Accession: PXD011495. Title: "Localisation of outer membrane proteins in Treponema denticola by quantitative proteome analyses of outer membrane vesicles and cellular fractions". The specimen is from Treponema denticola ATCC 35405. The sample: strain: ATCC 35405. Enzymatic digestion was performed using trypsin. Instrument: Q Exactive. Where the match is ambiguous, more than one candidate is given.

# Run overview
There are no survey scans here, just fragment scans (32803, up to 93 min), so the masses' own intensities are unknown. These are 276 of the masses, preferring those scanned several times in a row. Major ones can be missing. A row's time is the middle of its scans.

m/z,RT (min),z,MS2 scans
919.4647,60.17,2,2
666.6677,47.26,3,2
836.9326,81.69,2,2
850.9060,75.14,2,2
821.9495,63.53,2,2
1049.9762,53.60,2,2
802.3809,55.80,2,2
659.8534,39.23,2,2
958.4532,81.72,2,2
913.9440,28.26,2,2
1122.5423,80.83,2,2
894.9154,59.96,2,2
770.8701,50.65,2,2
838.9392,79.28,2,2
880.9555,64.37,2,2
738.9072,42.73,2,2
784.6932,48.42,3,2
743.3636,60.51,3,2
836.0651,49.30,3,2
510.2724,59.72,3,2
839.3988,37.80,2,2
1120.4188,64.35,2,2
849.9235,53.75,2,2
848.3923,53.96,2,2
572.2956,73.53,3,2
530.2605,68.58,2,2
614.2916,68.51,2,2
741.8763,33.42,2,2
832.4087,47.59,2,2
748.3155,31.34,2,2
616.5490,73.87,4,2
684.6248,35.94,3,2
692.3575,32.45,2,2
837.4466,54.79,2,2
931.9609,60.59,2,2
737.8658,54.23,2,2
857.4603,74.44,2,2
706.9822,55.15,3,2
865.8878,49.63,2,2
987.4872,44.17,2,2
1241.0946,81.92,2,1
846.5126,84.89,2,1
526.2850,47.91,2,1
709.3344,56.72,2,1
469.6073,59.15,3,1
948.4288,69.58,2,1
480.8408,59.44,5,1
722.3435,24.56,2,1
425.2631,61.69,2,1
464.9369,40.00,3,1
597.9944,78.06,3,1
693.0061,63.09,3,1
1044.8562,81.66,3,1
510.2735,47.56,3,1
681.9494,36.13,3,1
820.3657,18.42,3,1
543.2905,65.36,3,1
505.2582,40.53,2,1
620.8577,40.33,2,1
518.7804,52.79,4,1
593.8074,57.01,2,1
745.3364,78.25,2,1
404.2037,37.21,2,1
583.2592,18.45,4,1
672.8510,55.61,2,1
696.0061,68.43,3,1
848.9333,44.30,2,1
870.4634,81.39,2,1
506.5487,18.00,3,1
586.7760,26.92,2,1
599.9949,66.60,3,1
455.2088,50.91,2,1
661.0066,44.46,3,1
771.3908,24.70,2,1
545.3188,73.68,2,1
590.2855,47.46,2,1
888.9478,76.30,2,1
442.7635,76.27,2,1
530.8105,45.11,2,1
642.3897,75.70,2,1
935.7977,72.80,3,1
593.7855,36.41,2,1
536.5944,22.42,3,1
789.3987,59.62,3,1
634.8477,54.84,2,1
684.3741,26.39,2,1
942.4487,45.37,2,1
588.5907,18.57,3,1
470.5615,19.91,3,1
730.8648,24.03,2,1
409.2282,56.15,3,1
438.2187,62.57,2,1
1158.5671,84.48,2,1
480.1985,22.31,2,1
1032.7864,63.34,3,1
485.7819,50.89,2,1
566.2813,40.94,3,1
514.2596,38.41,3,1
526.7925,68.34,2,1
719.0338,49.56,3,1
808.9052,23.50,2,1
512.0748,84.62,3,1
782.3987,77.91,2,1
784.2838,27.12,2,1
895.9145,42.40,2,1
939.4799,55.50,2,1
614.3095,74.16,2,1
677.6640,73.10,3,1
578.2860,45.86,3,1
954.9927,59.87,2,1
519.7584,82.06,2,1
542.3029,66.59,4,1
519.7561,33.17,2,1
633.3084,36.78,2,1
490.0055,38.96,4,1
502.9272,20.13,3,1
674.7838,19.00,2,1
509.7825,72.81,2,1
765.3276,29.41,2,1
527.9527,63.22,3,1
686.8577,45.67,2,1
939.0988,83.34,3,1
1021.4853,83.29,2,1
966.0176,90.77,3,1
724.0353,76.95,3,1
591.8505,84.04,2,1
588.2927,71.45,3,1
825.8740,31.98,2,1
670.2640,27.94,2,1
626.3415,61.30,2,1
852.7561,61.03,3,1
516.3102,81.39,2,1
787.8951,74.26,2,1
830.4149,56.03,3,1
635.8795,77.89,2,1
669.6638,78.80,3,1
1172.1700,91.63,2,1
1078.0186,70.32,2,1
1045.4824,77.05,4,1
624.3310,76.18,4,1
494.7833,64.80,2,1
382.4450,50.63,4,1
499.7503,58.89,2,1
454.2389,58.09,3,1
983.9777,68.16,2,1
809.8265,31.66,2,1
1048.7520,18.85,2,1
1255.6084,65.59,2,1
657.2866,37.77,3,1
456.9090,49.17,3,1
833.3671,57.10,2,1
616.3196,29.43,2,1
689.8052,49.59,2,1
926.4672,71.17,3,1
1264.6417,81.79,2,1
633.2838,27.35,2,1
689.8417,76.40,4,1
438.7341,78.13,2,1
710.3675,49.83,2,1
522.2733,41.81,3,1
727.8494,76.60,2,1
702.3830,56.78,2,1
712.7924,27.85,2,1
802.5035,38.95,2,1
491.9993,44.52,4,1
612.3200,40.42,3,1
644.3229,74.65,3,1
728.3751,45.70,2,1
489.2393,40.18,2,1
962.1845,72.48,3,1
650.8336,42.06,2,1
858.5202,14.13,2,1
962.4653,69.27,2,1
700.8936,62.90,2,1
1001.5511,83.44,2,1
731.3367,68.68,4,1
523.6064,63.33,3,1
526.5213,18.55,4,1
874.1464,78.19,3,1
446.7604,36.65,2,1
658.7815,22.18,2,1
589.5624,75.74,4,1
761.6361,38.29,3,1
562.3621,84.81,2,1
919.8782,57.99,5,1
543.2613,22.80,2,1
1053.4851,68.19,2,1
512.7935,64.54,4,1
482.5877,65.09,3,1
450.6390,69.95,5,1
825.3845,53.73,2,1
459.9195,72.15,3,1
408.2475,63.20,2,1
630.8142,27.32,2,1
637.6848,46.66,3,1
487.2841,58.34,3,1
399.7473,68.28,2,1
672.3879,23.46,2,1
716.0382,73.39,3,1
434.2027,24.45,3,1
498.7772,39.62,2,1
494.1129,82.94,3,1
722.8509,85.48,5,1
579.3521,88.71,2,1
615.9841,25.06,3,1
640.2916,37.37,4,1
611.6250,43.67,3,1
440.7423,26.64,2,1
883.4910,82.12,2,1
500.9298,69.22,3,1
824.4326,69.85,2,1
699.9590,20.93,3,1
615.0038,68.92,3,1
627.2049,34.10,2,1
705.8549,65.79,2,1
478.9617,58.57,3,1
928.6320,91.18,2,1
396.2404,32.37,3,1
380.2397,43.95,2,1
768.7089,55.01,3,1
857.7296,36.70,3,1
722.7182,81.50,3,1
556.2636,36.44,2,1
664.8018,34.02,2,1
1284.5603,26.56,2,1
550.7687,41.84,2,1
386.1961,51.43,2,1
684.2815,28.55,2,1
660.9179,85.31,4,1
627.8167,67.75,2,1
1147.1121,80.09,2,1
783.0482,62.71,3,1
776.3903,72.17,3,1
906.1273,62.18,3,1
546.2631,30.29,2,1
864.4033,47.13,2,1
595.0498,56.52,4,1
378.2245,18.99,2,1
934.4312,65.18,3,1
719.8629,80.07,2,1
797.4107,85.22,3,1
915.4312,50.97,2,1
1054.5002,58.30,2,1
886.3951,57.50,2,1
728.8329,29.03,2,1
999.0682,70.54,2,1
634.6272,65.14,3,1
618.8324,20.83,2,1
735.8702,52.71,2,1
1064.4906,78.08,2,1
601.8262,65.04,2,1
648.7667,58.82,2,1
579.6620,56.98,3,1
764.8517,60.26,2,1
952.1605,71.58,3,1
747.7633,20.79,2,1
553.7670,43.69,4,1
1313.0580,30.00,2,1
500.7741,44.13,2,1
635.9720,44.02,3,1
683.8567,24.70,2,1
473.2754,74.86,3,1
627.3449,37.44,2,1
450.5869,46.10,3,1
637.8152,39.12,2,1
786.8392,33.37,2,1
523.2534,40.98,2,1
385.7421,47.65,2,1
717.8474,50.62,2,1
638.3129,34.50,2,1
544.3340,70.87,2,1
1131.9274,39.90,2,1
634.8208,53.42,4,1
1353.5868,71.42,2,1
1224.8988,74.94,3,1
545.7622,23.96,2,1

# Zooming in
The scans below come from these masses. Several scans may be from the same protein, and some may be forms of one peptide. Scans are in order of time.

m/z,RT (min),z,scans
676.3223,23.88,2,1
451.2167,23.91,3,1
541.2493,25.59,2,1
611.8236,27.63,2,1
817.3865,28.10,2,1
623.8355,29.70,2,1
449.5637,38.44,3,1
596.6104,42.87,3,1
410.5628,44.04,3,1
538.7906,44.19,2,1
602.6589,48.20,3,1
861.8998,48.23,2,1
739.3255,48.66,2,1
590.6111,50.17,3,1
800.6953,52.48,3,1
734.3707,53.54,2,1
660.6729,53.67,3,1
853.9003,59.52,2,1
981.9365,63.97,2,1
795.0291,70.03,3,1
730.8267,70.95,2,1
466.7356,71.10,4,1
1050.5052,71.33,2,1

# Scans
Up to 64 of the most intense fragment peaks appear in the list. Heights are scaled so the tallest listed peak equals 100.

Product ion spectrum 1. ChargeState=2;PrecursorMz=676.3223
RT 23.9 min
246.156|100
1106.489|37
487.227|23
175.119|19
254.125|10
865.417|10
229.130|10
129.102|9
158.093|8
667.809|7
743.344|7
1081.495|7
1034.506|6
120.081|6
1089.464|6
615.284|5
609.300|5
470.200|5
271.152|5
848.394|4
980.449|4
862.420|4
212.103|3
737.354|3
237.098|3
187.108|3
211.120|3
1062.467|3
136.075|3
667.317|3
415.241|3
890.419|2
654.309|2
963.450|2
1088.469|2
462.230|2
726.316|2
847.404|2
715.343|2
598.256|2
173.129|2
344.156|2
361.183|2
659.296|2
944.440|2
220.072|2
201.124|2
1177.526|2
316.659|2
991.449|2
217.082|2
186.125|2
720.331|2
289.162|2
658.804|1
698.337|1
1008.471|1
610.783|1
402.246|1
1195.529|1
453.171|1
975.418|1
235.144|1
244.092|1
Marked peaks:
mz,ion
246.156,y2
1106.489,b9
487.227,b4
175.119,y1
254.125,b2-17
865.417,y7
229.130,y2-17
158.093,y1-17
667.809,parent-17^2
743.344,b6
1081.495,y9
120.081,imm(F)
1089.464,b9-17
615.284,b5
609.300,y5
470.200,b4-17
271.152,b2
848.394,y7-17
980.449,y8
862.420,a7
737.354,y6
667.317,parent-18^2
890.419,b7
1088.469,b9-18
462.230,y4
726.316,b6-17
847.404,y7-18
598.256,b5-17
344.156,y3-17
361.183,y3
1177.526,b10
217.082,internal TD
720.331,y6-17
610.783,y10-17^2
244.092,internal DQ
Possible sequences:
1) NRTDQQFTDAR - 0.99
Source protein: Uncharacterized protein (TDE_2293, Q73KC5)

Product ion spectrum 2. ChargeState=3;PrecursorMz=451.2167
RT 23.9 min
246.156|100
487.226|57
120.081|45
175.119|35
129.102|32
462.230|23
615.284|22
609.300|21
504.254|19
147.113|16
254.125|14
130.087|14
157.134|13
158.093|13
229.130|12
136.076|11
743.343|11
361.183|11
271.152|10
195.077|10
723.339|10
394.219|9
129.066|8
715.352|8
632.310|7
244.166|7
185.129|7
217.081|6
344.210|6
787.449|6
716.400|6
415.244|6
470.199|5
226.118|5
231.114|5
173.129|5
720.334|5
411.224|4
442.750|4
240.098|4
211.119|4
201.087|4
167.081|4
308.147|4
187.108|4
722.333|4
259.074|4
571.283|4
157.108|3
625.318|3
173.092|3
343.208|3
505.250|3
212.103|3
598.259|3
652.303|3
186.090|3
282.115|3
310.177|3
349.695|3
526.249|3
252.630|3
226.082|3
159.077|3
The same neutral mass as scan 1, in a different charge state and at about the same time. The peaks in common include scan 1's b4, b5, b6, y1, y2, y3, y4 and y5.
Marked peaks:
mz,ion
246.156,y2
487.226,b4
120.081,imm(F)
175.119,y1
462.230,y4
615.284,b5
609.300,y5
254.125,b2-17
158.093,y1-17
229.130,y2-17
743.343,b6
361.183,y3
271.152,b2
715.352,a6
217.081,internal TD
470.199,b4-17
720.334,y6-17
308.147,b5^2
157.108,y1-18
598.259,b5-17
Possible sequences:
1) NRTDQQFTDAR - 0.99
Source protein: Uncharacterized protein (TDE_2293, Q73KC5)

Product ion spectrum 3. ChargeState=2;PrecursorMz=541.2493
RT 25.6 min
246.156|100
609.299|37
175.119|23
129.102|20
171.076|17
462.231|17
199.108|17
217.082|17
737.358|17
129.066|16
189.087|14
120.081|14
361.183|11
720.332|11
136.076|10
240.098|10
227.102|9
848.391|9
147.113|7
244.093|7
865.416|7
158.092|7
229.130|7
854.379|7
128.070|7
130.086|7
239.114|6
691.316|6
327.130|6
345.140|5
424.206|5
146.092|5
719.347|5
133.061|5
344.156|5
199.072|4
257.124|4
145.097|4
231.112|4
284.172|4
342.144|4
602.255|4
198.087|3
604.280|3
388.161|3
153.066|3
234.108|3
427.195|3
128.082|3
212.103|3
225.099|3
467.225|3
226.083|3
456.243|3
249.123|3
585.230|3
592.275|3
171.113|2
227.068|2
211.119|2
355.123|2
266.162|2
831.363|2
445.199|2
Against scan 2, the neutral mass is about 270.14 Da lighter. The peaks in common include that scan's y1, y2, y3, y4 and y5. Shifted by that mass: that scan's b4 to 217.082 (b2 here), b5 to 345.140 (b3 here).
Marked peaks:
mz,ion
246.156,y2
609.299,y5
175.119,y1
462.231,y4
217.082,b2
737.358,y6
189.087,a2
120.081,imm(F)
361.183,y3
720.332,y6-17
848.391,y7-17
244.093,internal DQ
865.416,y7
158.092,y1-17
229.130,y2-17
327.130,b3-18
345.140,b3
424.206,y7-18^2
719.347,y6-18
344.156,y3-17
199.072,b2-18
257.124,internal QQ
231.112,internal FT-18
602.255,b5-18
249.123,internal FT
592.275,y5-17
Possible sequences:
1) TDQQFTDAR - 0.99
Source protein: Uncharacterized protein (TDE_2293, Q73KC5)

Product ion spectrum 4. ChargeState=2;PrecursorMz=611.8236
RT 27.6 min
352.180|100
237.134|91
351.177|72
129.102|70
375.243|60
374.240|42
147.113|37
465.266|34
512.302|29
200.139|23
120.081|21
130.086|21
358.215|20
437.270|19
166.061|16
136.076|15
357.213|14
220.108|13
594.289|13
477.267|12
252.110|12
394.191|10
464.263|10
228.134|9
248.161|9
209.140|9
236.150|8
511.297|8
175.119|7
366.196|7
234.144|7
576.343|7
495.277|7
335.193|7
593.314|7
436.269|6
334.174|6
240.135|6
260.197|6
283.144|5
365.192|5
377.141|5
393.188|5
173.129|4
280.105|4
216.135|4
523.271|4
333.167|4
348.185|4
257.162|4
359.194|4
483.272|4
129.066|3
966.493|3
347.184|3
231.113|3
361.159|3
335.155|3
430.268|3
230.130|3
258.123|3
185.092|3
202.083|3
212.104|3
Marked peaks:
mz,ion
129.102,y1-18
147.113,y1
120.081,imm(F)
130.086,y1-17
477.267,y4
248.161,y2
240.135,b2-17
257.162,b2
359.194,y3-17
966.493,y8
Possible sequences:
1) KQNDFITQTK - 0.90
Source protein: Uncharacterized protein (TDE_2293, Q73KC5)

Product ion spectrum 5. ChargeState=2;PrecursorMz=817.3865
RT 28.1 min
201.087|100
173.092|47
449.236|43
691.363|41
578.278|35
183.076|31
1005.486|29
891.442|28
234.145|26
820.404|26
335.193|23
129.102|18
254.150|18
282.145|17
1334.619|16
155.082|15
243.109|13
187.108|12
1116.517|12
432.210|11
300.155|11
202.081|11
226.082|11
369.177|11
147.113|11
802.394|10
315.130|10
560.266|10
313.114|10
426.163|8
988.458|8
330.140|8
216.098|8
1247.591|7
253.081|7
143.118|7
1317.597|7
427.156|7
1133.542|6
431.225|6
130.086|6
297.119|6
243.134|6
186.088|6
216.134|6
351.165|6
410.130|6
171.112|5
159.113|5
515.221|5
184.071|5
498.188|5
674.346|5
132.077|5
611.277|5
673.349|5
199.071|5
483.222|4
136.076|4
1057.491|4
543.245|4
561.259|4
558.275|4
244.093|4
Marked peaks:
mz,ion
201.087,b2
173.092,a2
449.236,y4
691.363,y6
578.278,y5
183.076,b2-18
1005.486,y9
891.442,y8
234.145,y2
820.404,y7
335.193,y3
129.102,y1-18
282.145,b3-18
1334.619,y12
243.109,internal NQ
187.108,internal VS
1116.517,y10-17
432.210,y4-17
300.155,b3
202.081,internal SN
226.082,internal EN-18
369.177,b4-18
147.113,y1
802.394,y7-18
315.130,internal NAE
560.266,y5-18
988.458,y9-17
330.140,internal SNQ
216.098,internal NT
1247.591,y11
143.118,internal AV-28
1317.597,y12-17
1133.542,y10
431.225,y4-18
130.086,y1-17
297.119,internal NAE-18
243.134,internal EL
186.088,internal NA
216.134,y2-18
171.112,internal AV
159.113,internal VS-28
184.071,internal SN-18
611.277,b6-18
673.349,y6-18
483.222,b5-18
558.275,y10-18^2
244.093,internal EN
Possible sequences:
1) EAVSNQNAELENTSK - 0.99
Source protein: Uncharacterized protein (TDE_2293, Q73KC5)

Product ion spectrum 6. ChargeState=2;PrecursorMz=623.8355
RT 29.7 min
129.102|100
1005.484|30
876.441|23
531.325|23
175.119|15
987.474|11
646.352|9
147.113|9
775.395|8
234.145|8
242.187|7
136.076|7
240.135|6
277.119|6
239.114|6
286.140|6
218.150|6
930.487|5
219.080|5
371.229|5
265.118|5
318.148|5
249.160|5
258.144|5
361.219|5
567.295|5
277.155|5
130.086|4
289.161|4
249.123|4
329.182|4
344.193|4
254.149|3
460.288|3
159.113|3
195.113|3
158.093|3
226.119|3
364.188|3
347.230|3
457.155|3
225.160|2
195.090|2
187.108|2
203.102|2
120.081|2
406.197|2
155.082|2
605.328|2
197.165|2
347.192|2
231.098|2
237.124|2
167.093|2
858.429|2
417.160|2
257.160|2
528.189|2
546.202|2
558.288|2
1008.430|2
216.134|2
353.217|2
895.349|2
Marked peaks:
mz,ion
1005.484,y9
876.441,y8
531.325,y5
175.119,y1
987.474,y9-18
646.352,y6
775.395,y7
242.187,b2
240.135,internal AVS-18
286.140,internal DAV
371.229,b3
258.144,internal AVS
361.219,y3
567.295,y10^2
344.193,y3-17
460.288,y4
158.093,y1-17
225.160,b2-17
858.429,y8-18
417.160,internal TEDA
257.160,y2-17
558.288,y10-18^2
353.217,b3-18
Possible sequences:
1) LKETEDAVSVR - 0.99
Source protein: Uncharacterized protein (TDE_2293, Q73KC5)

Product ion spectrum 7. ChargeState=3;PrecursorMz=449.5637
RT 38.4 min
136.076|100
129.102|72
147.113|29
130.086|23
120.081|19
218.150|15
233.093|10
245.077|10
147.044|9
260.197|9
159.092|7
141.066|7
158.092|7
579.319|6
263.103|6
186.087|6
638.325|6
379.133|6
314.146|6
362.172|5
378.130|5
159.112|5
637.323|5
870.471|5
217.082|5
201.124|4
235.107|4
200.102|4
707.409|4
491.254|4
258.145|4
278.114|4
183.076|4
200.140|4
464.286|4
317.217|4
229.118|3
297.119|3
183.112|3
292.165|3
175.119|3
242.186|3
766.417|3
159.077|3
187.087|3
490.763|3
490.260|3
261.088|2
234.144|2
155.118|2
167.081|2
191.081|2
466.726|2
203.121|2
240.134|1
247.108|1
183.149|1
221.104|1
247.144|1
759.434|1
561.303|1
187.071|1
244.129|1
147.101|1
Marked peaks:
mz,ion
136.076,imm(Y)
129.102,y1-18
147.113,y1
130.086,y1-17
120.081,imm(F)
218.150,y2
158.092,internal NA-28
579.319,y5
263.103,internal DF
186.087,internal NA
314.146,internal NAQ
362.172,internal DFV
159.112,y3^2
870.471,y7
201.124,y2-17
235.107,internal DF-28
200.102,internal AQ
707.409,y6
491.254,y8-17^2
278.114,b2
200.140,y2-18
464.286,y4
317.217,y3
292.165,internal YK
490.763,y8-18^2
261.088,b2-17
247.144,internal FV
561.303,y5-18
244.129,internal KD
Possible sequences:
1) YNAQYKDFVAK - 0.99
Source protein: Uncharacterized protein (TDE_2293, Q73KC5)

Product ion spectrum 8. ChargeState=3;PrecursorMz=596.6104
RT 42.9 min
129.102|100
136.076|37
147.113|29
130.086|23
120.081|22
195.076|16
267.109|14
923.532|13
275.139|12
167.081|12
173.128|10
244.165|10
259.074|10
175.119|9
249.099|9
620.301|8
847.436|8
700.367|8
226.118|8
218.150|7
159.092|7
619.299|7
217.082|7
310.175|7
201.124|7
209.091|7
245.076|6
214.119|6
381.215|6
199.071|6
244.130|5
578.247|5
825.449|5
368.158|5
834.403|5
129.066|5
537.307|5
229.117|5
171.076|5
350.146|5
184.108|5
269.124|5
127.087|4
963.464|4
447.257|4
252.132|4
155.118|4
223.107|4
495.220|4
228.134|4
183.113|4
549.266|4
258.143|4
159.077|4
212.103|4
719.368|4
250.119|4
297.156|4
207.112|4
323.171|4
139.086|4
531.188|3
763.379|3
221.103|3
Marked peaks:
mz,ion
129.102,y1-18
147.113,y1
130.086,y1-17
120.081,imm(F)
259.074,b2-17
218.150,y2
159.092,imm(W)
201.124,y2-17
447.257,y4
212.103,b2-64
531.188,b5-18
Possible sequences:
1) QM[+15.9949]ASDFKAEWETQAK via the M+2 peak - 0.60
Source protein: Uncharacterized protein (TDE_2293, Q73KC5), if the peptide is right

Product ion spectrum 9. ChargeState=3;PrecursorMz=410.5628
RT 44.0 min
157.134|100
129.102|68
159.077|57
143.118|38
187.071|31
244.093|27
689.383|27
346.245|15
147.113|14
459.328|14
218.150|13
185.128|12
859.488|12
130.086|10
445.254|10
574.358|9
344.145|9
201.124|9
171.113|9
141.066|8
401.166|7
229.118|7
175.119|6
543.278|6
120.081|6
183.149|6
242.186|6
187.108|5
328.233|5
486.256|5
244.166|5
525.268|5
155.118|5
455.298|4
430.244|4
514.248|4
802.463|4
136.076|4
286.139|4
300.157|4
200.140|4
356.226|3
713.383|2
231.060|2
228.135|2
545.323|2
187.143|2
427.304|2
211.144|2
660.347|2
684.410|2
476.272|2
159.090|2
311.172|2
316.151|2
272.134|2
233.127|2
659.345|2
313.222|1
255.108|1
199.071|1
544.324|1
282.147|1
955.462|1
Marked peaks:
mz,ion
157.134,a2
129.102,y1-18
244.093,internal DAG
689.383,y6
346.245,y3
147.113,y1
459.328,y4
218.150,y2
185.128,b2
859.488,y8
130.086,y1-17
574.358,y5
344.145,internal IDD
201.124,y2-17
401.166,internal GIDD
328.233,y3-18
430.244,y8^2
802.463,y7
286.139,internal GID
300.157,b3
200.140,y2-18
313.222,internal LKA
282.147,b3-18
Possible sequences:
1) AIDAGIDDLKAK - 0.99
Source protein: Uncharacterized protein (TDE_2293, Q73KC5)
Probably mixed in: KGAVVIDVGVNR/3 at m/z 409.58, with y1 175.119, b4 356.226, y4 445.254, b5 455.298, y5 544.324, y6 659.345

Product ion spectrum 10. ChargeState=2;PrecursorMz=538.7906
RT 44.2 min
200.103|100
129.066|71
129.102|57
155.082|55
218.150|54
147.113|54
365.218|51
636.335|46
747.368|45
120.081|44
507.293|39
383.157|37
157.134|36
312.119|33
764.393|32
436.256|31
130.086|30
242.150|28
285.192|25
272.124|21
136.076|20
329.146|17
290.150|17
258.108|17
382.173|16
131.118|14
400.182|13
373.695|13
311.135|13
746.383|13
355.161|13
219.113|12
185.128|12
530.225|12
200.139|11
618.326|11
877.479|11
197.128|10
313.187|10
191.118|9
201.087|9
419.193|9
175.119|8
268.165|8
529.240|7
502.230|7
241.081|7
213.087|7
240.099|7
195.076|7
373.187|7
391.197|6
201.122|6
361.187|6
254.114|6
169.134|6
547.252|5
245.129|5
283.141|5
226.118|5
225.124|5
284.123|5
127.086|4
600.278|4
Marked peaks:
mz,ion
200.103,b3
129.066,b2
129.102,y1-18
218.150,y2
147.113,y1
365.218,y3
636.335,y6
747.368,y7-17
120.081,imm(F)
507.293,y5
157.134,internal AL-28
764.393,y7
436.256,y4
130.086,y1-17
242.150,internal LQ
285.192,a4
272.124,internal EAA
329.146,internal QEA
290.150,internal AAF
258.108,internal QE
400.182,internal QEAA
373.695,y7-18^2
311.135,internal QEA-18
746.383,y7-18
219.113,internal AF
185.128,internal AL
200.139,y2-18
618.326,y6-18
877.479,y8
313.187,b4
191.118,internal AF-28
201.087,internal EA
419.193,internal EAAF
240.099,internal QE-18
201.122,y2-17
361.187,internal AAFA
254.114,internal EAA-18
Possible sequences:
1) AGALQEAAFAK - 0.99
Source protein: Uncharacterized protein (TDE_2293, Q73KC5)

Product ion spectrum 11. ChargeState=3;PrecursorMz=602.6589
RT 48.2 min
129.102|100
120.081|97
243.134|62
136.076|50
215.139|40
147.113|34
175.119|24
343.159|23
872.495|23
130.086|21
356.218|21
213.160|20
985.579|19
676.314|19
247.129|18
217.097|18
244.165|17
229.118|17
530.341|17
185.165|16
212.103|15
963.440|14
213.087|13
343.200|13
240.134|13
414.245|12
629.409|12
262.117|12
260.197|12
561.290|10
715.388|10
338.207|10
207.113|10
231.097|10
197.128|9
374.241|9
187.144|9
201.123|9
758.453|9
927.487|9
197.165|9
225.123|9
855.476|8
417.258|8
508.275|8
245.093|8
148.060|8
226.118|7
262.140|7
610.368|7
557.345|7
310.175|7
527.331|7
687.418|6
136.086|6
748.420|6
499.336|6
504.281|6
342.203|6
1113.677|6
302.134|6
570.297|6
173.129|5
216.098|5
Marked peaks:
mz,ion
120.081,imm(F)
175.119,y1
343.159,internal NEV
872.495,y7
985.579,y8
530.341,y4
629.409,y5
262.117,b2
758.453,y6
855.476,y7-17
417.258,y3
245.093,b2-17
557.345,y9^2
342.203,internal EVI
1113.677,y9
302.134,internal TEA
Possible sequences:
1) FNTEAEKLNEVINKR via the M+1 peak - 0.99
Source protein: Uncharacterized protein (TDE_2293, Q73KC5)

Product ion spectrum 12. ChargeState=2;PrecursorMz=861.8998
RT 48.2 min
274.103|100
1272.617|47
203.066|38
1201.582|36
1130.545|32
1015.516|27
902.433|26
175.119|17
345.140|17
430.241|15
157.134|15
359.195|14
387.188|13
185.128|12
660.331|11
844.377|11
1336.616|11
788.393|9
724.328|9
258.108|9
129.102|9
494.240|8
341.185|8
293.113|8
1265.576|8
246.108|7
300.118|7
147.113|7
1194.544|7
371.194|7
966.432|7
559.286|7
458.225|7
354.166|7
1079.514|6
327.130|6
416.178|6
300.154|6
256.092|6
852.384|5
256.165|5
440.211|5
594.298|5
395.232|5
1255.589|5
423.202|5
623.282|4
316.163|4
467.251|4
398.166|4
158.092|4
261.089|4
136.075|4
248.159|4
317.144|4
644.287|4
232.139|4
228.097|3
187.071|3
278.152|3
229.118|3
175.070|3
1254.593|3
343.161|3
Marked peaks:
mz,ion
274.103,b3
1272.617,y12-64
203.066,b2
1201.582,y11-64
1130.545,y10-64
1015.516,y9-64
902.433,y8-64
175.119,y1
430.241,y4-64
359.195,a4
387.188,b4
660.331,y6-64
1336.616,y12
788.393,y7-64
724.328,y6
258.108,internal AAD
494.240,y4
1265.576,y11
246.108,a3
1194.544,y10
371.194,internal DAIA
966.432,y8
559.286,y5-64
458.225,b5
1079.514,y9
300.154,internal DAI
256.092,b3-18
852.384,y7
256.165,internal AIA
440.211,b5-18
423.202,y3
623.282,y5
158.092,y1-17
644.287,b7
175.070,a2
343.161,internal DLN
Possible sequences:
1) SDAIAADLNQTEATM[+15.9949]R - 0.99
Source protein: Uncharacterized protein (TDE_2293, Q73KC5)

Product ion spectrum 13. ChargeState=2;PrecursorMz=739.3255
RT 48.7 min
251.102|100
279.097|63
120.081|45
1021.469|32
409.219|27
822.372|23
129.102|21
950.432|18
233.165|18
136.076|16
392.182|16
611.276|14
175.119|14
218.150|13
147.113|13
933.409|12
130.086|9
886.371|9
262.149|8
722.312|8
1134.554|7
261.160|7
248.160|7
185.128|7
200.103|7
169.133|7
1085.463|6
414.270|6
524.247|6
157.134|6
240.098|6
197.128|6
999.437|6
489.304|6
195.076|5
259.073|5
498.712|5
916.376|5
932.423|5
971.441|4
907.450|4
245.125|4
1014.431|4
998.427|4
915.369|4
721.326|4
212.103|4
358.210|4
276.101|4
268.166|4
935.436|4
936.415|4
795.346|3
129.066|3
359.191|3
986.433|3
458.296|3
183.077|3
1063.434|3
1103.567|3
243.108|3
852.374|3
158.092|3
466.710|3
Marked peaks:
mz,ion
251.102,a2
279.097,b2
120.081,imm(F)
1021.469,y9-64
409.219,y3
822.372,y7-64
950.432,y8-64
136.076,imm(Y)
392.182,b3
611.276,y5
175.119,y1
886.371,y7
262.149,y2
722.312,y6-17
1134.554,y10-64
185.128,internal LA
200.103,internal AQ
1085.463,y9
524.247,y4
157.134,internal LA-28
498.712,y8-18^2
245.125,y2-17
1014.431,y8
721.326,y6-18
276.101,internal QM[+15.9949]
158.092,y1-17
Possible sequences:
1) DYLAQM[+15.9949]QSDFSR via the M+1 peak - 0.99
Source protein: Uncharacterized protein (TDE_2293, Q73KC5)

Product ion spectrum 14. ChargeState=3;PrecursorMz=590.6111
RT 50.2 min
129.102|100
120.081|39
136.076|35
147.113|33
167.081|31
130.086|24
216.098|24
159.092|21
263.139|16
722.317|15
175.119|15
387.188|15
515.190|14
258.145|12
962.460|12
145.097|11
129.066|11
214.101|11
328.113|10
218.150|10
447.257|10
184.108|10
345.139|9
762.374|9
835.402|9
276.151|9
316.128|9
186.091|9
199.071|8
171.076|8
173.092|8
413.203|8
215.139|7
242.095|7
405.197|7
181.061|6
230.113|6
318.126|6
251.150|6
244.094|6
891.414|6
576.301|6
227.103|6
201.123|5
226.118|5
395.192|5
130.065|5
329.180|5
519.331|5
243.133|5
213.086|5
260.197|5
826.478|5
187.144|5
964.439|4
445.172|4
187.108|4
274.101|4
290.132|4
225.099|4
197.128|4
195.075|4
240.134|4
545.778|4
Marked peaks:
mz,ion
129.102,y1-18
120.081,imm(F)
147.113,y1
130.086,y1-17
159.092,imm(W)
515.190,b5-18
962.460,y8
218.150,y2
447.257,y4
762.374,y6
242.095,b2-18
891.414,y7
576.301,y5
201.123,y2-17
329.180,y3-17
445.172,internal EWE
274.101,internal ASD
545.778,y9^2
Possible sequences:
1) QMASDFKAEWETQAK - 0.99
Source protein: Uncharacterized protein (TDE_2293, Q73KC5)

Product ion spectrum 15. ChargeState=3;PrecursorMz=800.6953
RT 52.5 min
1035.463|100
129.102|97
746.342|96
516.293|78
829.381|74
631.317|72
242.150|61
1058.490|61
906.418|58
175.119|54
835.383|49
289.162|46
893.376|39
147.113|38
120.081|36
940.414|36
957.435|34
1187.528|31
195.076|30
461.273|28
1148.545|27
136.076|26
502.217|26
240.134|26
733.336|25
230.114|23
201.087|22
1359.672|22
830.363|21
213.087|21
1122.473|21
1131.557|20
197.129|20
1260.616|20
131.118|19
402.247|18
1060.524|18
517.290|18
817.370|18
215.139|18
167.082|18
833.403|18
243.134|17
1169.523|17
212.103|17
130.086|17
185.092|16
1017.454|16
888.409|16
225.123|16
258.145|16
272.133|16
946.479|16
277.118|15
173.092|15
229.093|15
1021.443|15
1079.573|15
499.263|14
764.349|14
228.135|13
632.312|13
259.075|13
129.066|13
Marked peaks:
mz,ion
1035.463,b9
746.342,y6
516.293,y4
829.381,y7-64
631.317,y5
1058.490,y9-64
906.418,b8
175.119,y1
835.383,b7
289.162,y2
893.376,y7
120.081,imm(F)
957.435,y8-64
1187.528,y10-64
1148.545,b10
502.217,y8-18^2
240.134,b2-18
230.114,internal TQ
201.087,internal AE
1122.473,y9
402.247,y3
817.370,b7-18
215.139,internal EI-28
243.134,internal EI
212.103,internal TQ-18
1017.454,b9-18
888.409,b8-18
225.123,internal EI-18
258.145,b2
272.133,y2-17
277.118,internal EF
173.092,internal TA
1021.443,y8
499.263,y4-17
764.349,b6
228.135,internal NL
Possible sequences:
1) KEFEETAAEIETQM[+15.9949]DDNLNR via the M+1 peak - 0.99
Source protein: Uncharacterized protein (TDE_2293, Q73KC5)

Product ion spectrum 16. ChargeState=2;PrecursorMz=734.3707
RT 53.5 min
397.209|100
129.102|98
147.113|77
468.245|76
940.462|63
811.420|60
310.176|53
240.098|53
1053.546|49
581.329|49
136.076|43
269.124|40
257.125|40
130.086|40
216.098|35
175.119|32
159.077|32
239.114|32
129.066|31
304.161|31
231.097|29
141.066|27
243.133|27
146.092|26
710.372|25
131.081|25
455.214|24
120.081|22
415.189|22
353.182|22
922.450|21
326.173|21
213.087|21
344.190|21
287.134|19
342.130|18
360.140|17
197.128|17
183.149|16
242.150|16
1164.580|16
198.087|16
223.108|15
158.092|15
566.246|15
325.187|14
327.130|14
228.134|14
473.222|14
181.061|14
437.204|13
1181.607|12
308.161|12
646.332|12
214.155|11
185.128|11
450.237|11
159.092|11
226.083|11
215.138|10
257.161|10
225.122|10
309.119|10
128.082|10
Marked peaks:
mz,ion
397.209,y3
129.102,y1-18
147.113,y1
468.245,y4
940.462,y8
811.420,y7
310.176,y2
1053.546,y9
581.329,y5
136.076,imm(Y)
269.124,b3-18
257.125,internal QQ
130.086,y1-17
216.098,internal SQ
159.077,b2
231.097,internal ET
141.066,b2-18
243.133,internal LE
710.372,y6
131.081,a2
415.189,b4
922.450,y8-18
213.087,internal ET-18
287.134,b3
342.130,internal ETE-18
360.140,internal ETE
242.150,internal QL
1164.580,y10-17
198.087,internal SQ-18
473.222,internal LETE
1181.607,y10
646.332,y11-18^2
214.155,internal QL-28
185.128,internal LA
450.237,y4-18
215.138,internal LE-28
225.122,internal LE-18
Possible sequences:
1) ASQQLETELASYK - 0.99
Source protein: Uncharacterized protein (TDE_2293, Q73KC5)

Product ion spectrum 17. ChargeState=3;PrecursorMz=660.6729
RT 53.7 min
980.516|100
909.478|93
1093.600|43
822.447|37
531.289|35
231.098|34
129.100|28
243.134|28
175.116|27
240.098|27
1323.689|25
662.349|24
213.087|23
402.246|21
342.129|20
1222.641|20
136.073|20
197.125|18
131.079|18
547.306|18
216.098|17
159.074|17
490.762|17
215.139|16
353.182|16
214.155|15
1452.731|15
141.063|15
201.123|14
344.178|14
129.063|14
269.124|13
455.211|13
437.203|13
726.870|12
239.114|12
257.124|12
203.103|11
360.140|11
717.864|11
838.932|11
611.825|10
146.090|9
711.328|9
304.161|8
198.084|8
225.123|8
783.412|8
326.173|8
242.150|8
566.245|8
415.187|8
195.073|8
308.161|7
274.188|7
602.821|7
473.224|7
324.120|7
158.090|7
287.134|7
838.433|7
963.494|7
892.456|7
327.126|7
Relative to scan 16, this peptide measures about 512.27 Da heavier. The peaks in common include that scan's b2 and b3. Moved by the same mass: that scan's y2 to 822.447 (y6 here), y3 to 909.478 (y7 here), y4 to 980.516 (y8 here), y5 to 1093.600 (y9 here), y6 to 1222.641 (y10 here).
Marked peaks:
mz,ion
980.516,y8
909.478,y7
1093.600,y9
822.447,y6
531.289,y4
231.098,internal ET
243.134,internal LE
175.116,y1
1323.689,y11
662.349,y11^2
213.087,internal ET-18
402.246,y3
342.129,internal ETE-18
1222.641,y10
131.079,a2
547.306,y9^2
216.098,internal SQ
159.074,b2
490.762,y8^2
215.139,internal LE-28
214.155,internal QL-28
1452.731,y12
141.063,b2-18
269.124,b3-18
726.870,y12^2
257.124,internal QQ
203.103,internal ET-28
360.140,internal ETE
717.864,y12-18^2
838.932,y14-17^2
611.825,y10^2
225.123,internal LE-18
783.412,y13^2
242.150,internal QL
274.188,y2
602.821,y10-18^2
473.224,internal LETE
158.090,y1-17
287.134,b3
838.433,y14-18^2
963.494,y8-17
892.456,y7-17
Possible sequences:
1) ASQQLETELASYKEQVR - 0.99
Source protein: Uncharacterized protein (TDE_2293, Q73KC5)

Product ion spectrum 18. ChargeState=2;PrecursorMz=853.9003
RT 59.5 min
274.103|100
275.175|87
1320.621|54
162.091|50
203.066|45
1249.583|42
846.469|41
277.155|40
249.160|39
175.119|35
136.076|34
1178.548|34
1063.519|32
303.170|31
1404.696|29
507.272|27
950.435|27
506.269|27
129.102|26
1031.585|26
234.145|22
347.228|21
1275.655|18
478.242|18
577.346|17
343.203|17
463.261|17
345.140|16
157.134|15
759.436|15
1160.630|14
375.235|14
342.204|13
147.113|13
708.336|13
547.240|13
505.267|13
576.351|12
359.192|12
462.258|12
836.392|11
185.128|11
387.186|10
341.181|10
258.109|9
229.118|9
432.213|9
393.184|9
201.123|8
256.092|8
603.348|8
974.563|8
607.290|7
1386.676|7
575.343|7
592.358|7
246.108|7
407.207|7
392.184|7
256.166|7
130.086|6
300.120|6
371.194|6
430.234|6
Relative to scan 12, the neutral mass is about 16.00 Da lighter. Shared peaks include that scan's b2, b3, b4 and y1. Shifted by that mass: scan 12's y3 to 407.207, y4 to 478.242, y5 to 607.290, y6 to 708.336, y7 to 836.392.
Marked peaks:
mz,ion
274.103,b3
1320.621,y12
203.066,b2
1249.583,y11
175.119,y1
1178.548,y10
1063.519,y9
950.435,y8
478.242,y4
708.336,y6
359.192,a4
836.392,y7
387.186,b4
258.109,internal AAD
256.092,b3-18
607.290,y5
246.108,a3
407.207,y3
256.166,internal AIA
371.194,internal DAIA
Possible sequences:
1) SDAIAADLNQTEATMR - 0.90
Source protein: Uncharacterized protein (TDE_2293, Q73KC5)

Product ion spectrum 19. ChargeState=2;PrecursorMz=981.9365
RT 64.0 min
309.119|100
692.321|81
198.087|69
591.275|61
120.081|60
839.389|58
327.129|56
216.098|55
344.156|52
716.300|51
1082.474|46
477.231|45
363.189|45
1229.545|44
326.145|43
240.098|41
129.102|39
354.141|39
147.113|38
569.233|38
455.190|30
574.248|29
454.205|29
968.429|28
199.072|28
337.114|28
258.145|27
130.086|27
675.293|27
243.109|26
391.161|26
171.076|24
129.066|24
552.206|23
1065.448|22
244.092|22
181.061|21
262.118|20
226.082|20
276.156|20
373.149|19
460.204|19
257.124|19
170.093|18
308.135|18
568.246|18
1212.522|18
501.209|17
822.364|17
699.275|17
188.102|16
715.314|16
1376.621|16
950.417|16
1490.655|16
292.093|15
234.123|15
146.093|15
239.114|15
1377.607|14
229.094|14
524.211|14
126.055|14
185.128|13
Marked peaks:
mz,ion
692.321,y6
198.087,b2-18
591.275,y5
120.081,imm(F)
839.389,y7
327.129,b3-17
216.098,b2
344.156,b3
716.300,b6-17
1082.474,y9
477.231,y4
363.189,y3
1229.545,y10
326.145,b3-18
129.102,y1-18
147.113,y1
569.233,b5-17
455.190,b4-17
574.248,y5-17
454.205,b4-18
968.429,y8
199.072,b2-17
258.145,y2-18
130.086,y1-17
675.293,y6-17
243.109,internal QN
391.161,internal FNE
1065.448,y9-17
244.092,internal NE
262.118,internal NF
226.082,internal NE-18
276.156,y2
373.149,internal FNE-18
460.204,y4-17
257.124,internal QQ
568.246,b5-18
1212.522,y10-17
822.364,y7-17
188.102,a2
715.314,b6-18
1376.621,y11
950.417,y8-18
1490.655,y12
234.123,internal NF-28
229.094,internal NN
Possible sequences:
1) QSQQNFFNEFTNNSEK via the M+1 peak - 0.99
Source protein: Uncharacterized protein (TDE_2293, Q73KC5)

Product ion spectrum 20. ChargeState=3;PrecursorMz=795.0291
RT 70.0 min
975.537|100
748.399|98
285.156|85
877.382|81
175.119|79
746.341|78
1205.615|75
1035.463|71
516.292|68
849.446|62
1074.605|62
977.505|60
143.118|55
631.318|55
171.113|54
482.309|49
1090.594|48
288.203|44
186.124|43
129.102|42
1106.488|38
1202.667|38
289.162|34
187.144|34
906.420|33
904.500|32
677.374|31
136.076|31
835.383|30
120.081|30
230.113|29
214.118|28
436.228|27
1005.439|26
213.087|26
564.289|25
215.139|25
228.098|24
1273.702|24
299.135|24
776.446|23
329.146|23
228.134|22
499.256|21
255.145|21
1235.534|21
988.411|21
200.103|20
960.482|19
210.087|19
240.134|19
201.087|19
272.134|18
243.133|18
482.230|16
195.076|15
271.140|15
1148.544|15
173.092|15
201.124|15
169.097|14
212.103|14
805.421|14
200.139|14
Marked peaks:
mz,ion
877.382,y7
175.119,y1
746.341,y6
1035.463,b9
516.292,y4
631.318,y5
1106.488,y9
289.162,y2
906.420,b8
835.383,b7
120.081,imm(F)
1005.439,y8
1235.534,y10
988.411,y8-17
240.134,b2-18
272.134,y2-17
1148.544,b10
Possible sequences:
1) KEFEETAAEIETQMDDNLNR - 0.99
Source protein: Uncharacterized protein (TDE_2293, Q73KC5)
Probably mixed in: GSTAAQVAQVLQFNR/2 at m/z 795.42, with y3 436.228, y4 564.289, y5 677.374, y6 776.446, y7 904.500, y8 975.537, y9 1074.605, y10 1202.667, y11 1273.702

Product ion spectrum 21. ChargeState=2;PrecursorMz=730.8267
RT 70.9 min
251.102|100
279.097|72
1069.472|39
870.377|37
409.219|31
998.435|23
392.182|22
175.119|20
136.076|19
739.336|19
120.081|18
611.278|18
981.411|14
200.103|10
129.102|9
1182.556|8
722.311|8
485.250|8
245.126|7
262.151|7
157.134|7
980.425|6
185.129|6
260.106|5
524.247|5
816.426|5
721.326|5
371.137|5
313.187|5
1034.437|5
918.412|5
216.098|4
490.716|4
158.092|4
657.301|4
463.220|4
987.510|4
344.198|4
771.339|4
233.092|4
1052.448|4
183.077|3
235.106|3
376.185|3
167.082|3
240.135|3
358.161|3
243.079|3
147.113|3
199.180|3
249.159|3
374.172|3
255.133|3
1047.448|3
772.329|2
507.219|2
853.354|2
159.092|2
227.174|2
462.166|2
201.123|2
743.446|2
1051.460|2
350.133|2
Marked peaks:
mz,ion
251.102,a2
279.097,b2
1069.472,y9
870.377,y7
409.219,y3
998.435,y8
392.182,b3
175.119,y1
136.076,imm(Y)
739.336,y6
120.081,imm(F)
611.278,y5
981.411,y8-17
200.103,internal AQ
1182.556,y10
722.311,b6
245.126,y2-17
262.151,y2
157.134,internal LA-28
980.425,y8-18
185.129,internal LA
260.106,internal QM
524.247,y4
721.326,y6-18
313.187,internal LAQ
216.098,internal QS
490.716,y8-18^2
158.092,y1-17
463.220,b4
235.106,internal FS
374.172,b3-18
507.219,y4-17
853.354,y7-17
462.166,internal MQSD
1051.460,y9-18
350.133,internal SDF
Possible sequences:
1) DYLAQMQSDFSR - 0.99
Source protein: Uncharacterized protein (TDE_2293, Q73KC5)

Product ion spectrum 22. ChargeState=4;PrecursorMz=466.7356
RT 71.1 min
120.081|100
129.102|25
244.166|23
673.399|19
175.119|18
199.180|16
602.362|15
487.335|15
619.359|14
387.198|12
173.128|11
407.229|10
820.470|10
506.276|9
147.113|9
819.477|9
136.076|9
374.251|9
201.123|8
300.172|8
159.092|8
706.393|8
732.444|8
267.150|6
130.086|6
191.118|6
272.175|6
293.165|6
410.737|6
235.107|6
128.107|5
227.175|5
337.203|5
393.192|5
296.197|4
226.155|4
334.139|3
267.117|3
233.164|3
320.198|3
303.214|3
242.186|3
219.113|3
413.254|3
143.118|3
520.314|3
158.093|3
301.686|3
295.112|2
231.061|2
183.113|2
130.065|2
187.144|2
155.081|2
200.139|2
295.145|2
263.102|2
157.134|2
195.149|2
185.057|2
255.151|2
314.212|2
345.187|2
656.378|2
Marked peaks:
mz,ion
120.081,imm(F)
673.399,y6
175.119,y1
602.362,y5
487.335,y4
820.470,y7
374.251,y3
267.150,internal FF-28
191.118,internal FA-28
410.737,y7^2
235.107,internal DF-28
337.203,y6^2
334.139,internal FAD
267.117,internal M[+15.9949]F-28
303.214,y2
242.186,b2
219.113,internal FA
158.093,y1-17
301.686,y5^2
295.112,internal M[+15.9949]F
231.061,internal DD
200.139,internal AK
295.145,internal FF
263.102,internal DF
656.378,y6-17
Possible sequences:
1) LKM[+15.9949]FEDDFFADLAKR via the M+2 peak - 0.99
Source protein: Uncharacterized protein (TDE_2293, Q73KC5)

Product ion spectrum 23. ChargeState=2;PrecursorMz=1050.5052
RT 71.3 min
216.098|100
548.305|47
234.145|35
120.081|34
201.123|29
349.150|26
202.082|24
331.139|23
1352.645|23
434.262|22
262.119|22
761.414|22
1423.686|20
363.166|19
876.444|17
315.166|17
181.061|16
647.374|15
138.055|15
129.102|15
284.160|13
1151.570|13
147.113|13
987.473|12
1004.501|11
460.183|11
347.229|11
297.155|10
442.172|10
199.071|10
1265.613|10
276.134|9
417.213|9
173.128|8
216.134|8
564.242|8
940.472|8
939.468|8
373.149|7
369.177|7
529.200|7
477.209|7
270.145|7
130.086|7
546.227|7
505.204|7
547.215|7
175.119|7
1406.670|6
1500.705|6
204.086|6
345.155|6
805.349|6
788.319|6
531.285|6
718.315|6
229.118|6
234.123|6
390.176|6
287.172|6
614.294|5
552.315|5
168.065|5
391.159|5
Marked peaks:
mz,ion
216.098,b2
548.305,y5
234.145,y2
120.081,imm(F)
201.123,internal SL
349.150,internal FNS
202.082,internal NS
331.139,internal FNS-18
1352.645,y12
434.262,y4
262.119,internal FN
761.414,y7
1423.686,y13
363.166,b3
876.444,y8
315.166,internal NSL
647.374,y6
129.102,y1-18
1151.570,y10
147.113,y1
987.473,y9-17
1004.501,y9
460.183,b4-17
347.229,y3
297.155,internal NSL-18
199.071,b2-17
1265.613,y11
276.134,internal QF
173.128,internal SL-28
216.134,y2-18
564.242,b5
477.209,b4
130.086,y1-17
546.227,b5-18
505.204,internal NFQD
547.215,b5-17
345.155,b3-18
234.123,internal FN-28
390.176,internal QFN
391.159,internal FQD
Possible sequences:
1) SQFNSLASNFQDNVNSLSK - 0.99
Source protein: Uncharacterized protein (TDE_2293, Q73KC5)

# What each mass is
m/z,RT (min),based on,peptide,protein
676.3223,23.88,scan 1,NRTDQQFTDAR,Uncharacterized protein (Q73KC5)
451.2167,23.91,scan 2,NRTDQQFTDAR,Uncharacterized protein (Q73KC5)
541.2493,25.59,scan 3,TDQQFTDAR,Uncharacterized protein (Q73KC5)
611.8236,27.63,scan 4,KQNDFITQTK,Uncharacterized protein (Q73KC5)
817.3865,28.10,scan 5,EAVSNQNAELENTSK,Uncharacterized protein (Q73KC5)
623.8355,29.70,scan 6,LKETEDAVSVR,Uncharacterized protein (Q73KC5)
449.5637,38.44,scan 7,YNAQYKDFVAK,Uncharacterized protein (Q73KC5)
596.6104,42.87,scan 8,QM[+15.9949]ASDFKAEWETQAK via the M+2 peak (uncertain),"Uncharacterized protein (Q73KC5), if the peptide is right"
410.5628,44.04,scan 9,AIDAGIDDLKAK,Uncharacterized protein (Q73KC5)
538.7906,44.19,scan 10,AGALQEAAFAK,Uncharacterized protein (Q73KC5)
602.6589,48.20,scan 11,FNTEAEKLNEVINKR via the M+1 peak,Uncharacterized protein (Q73KC5)
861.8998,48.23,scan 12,SDAIAADLNQTEATM[+15.9949]R,Uncharacterized protein (Q73KC5)
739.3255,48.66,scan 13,DYLAQM[+15.9949]QSDFSR via the M+1 peak,Uncharacterized protein (Q73KC5)
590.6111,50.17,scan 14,QMASDFKAEWETQAK,Uncharacterized protein (Q73KC5)
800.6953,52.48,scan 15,KEFEETAAEIETQM[+15.9949]DDNLNR via the M+1 peak,Uncharacterized protein (Q73KC5)
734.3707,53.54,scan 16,ASQQLETELASYK,Uncharacterized protein (Q73KC5)
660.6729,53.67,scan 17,ASQQLETELASYKEQVR,Uncharacterized protein (Q73KC5)
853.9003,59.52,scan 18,SDAIAADLNQTEATMR,Uncharacterized protein (Q73KC5)
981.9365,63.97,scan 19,QSQQNFFNEFTNNSEK via the M+1 peak,Uncharacterized protein (Q73KC5)
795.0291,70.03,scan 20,KEFEETAAEIETQMDDNLNR,Uncharacterized protein (Q73KC5)
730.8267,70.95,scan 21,DYLAQMQSDFSR,Uncharacterized protein (Q73KC5)
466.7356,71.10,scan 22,LKM[+15.9949]FEDDFFADLAKR via the M+2 peak,Uncharacterized protein (Q73KC5)
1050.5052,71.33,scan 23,SQFNSLASNFQDNVNSLSK,Uncharacterized protein (Q73KC5)

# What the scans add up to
- Scans 1, 2, 3, 4, 5, 6, 7, 9, 10, 11, 12, 13, 14, 15, 16, 17, 18, 19, 20, 21, 22 and 23: 18 peptides of Uncharacterized protein (TDE_2293, Q73KC5). These scans cover residues 227-237, 251-270, 273-299, 315-360, 418-433, 440-451, 460-474, 573-604, 633-643, 668-678, 715-729 and 783-792 of its 1081 residues. Scan 8 may belong here too.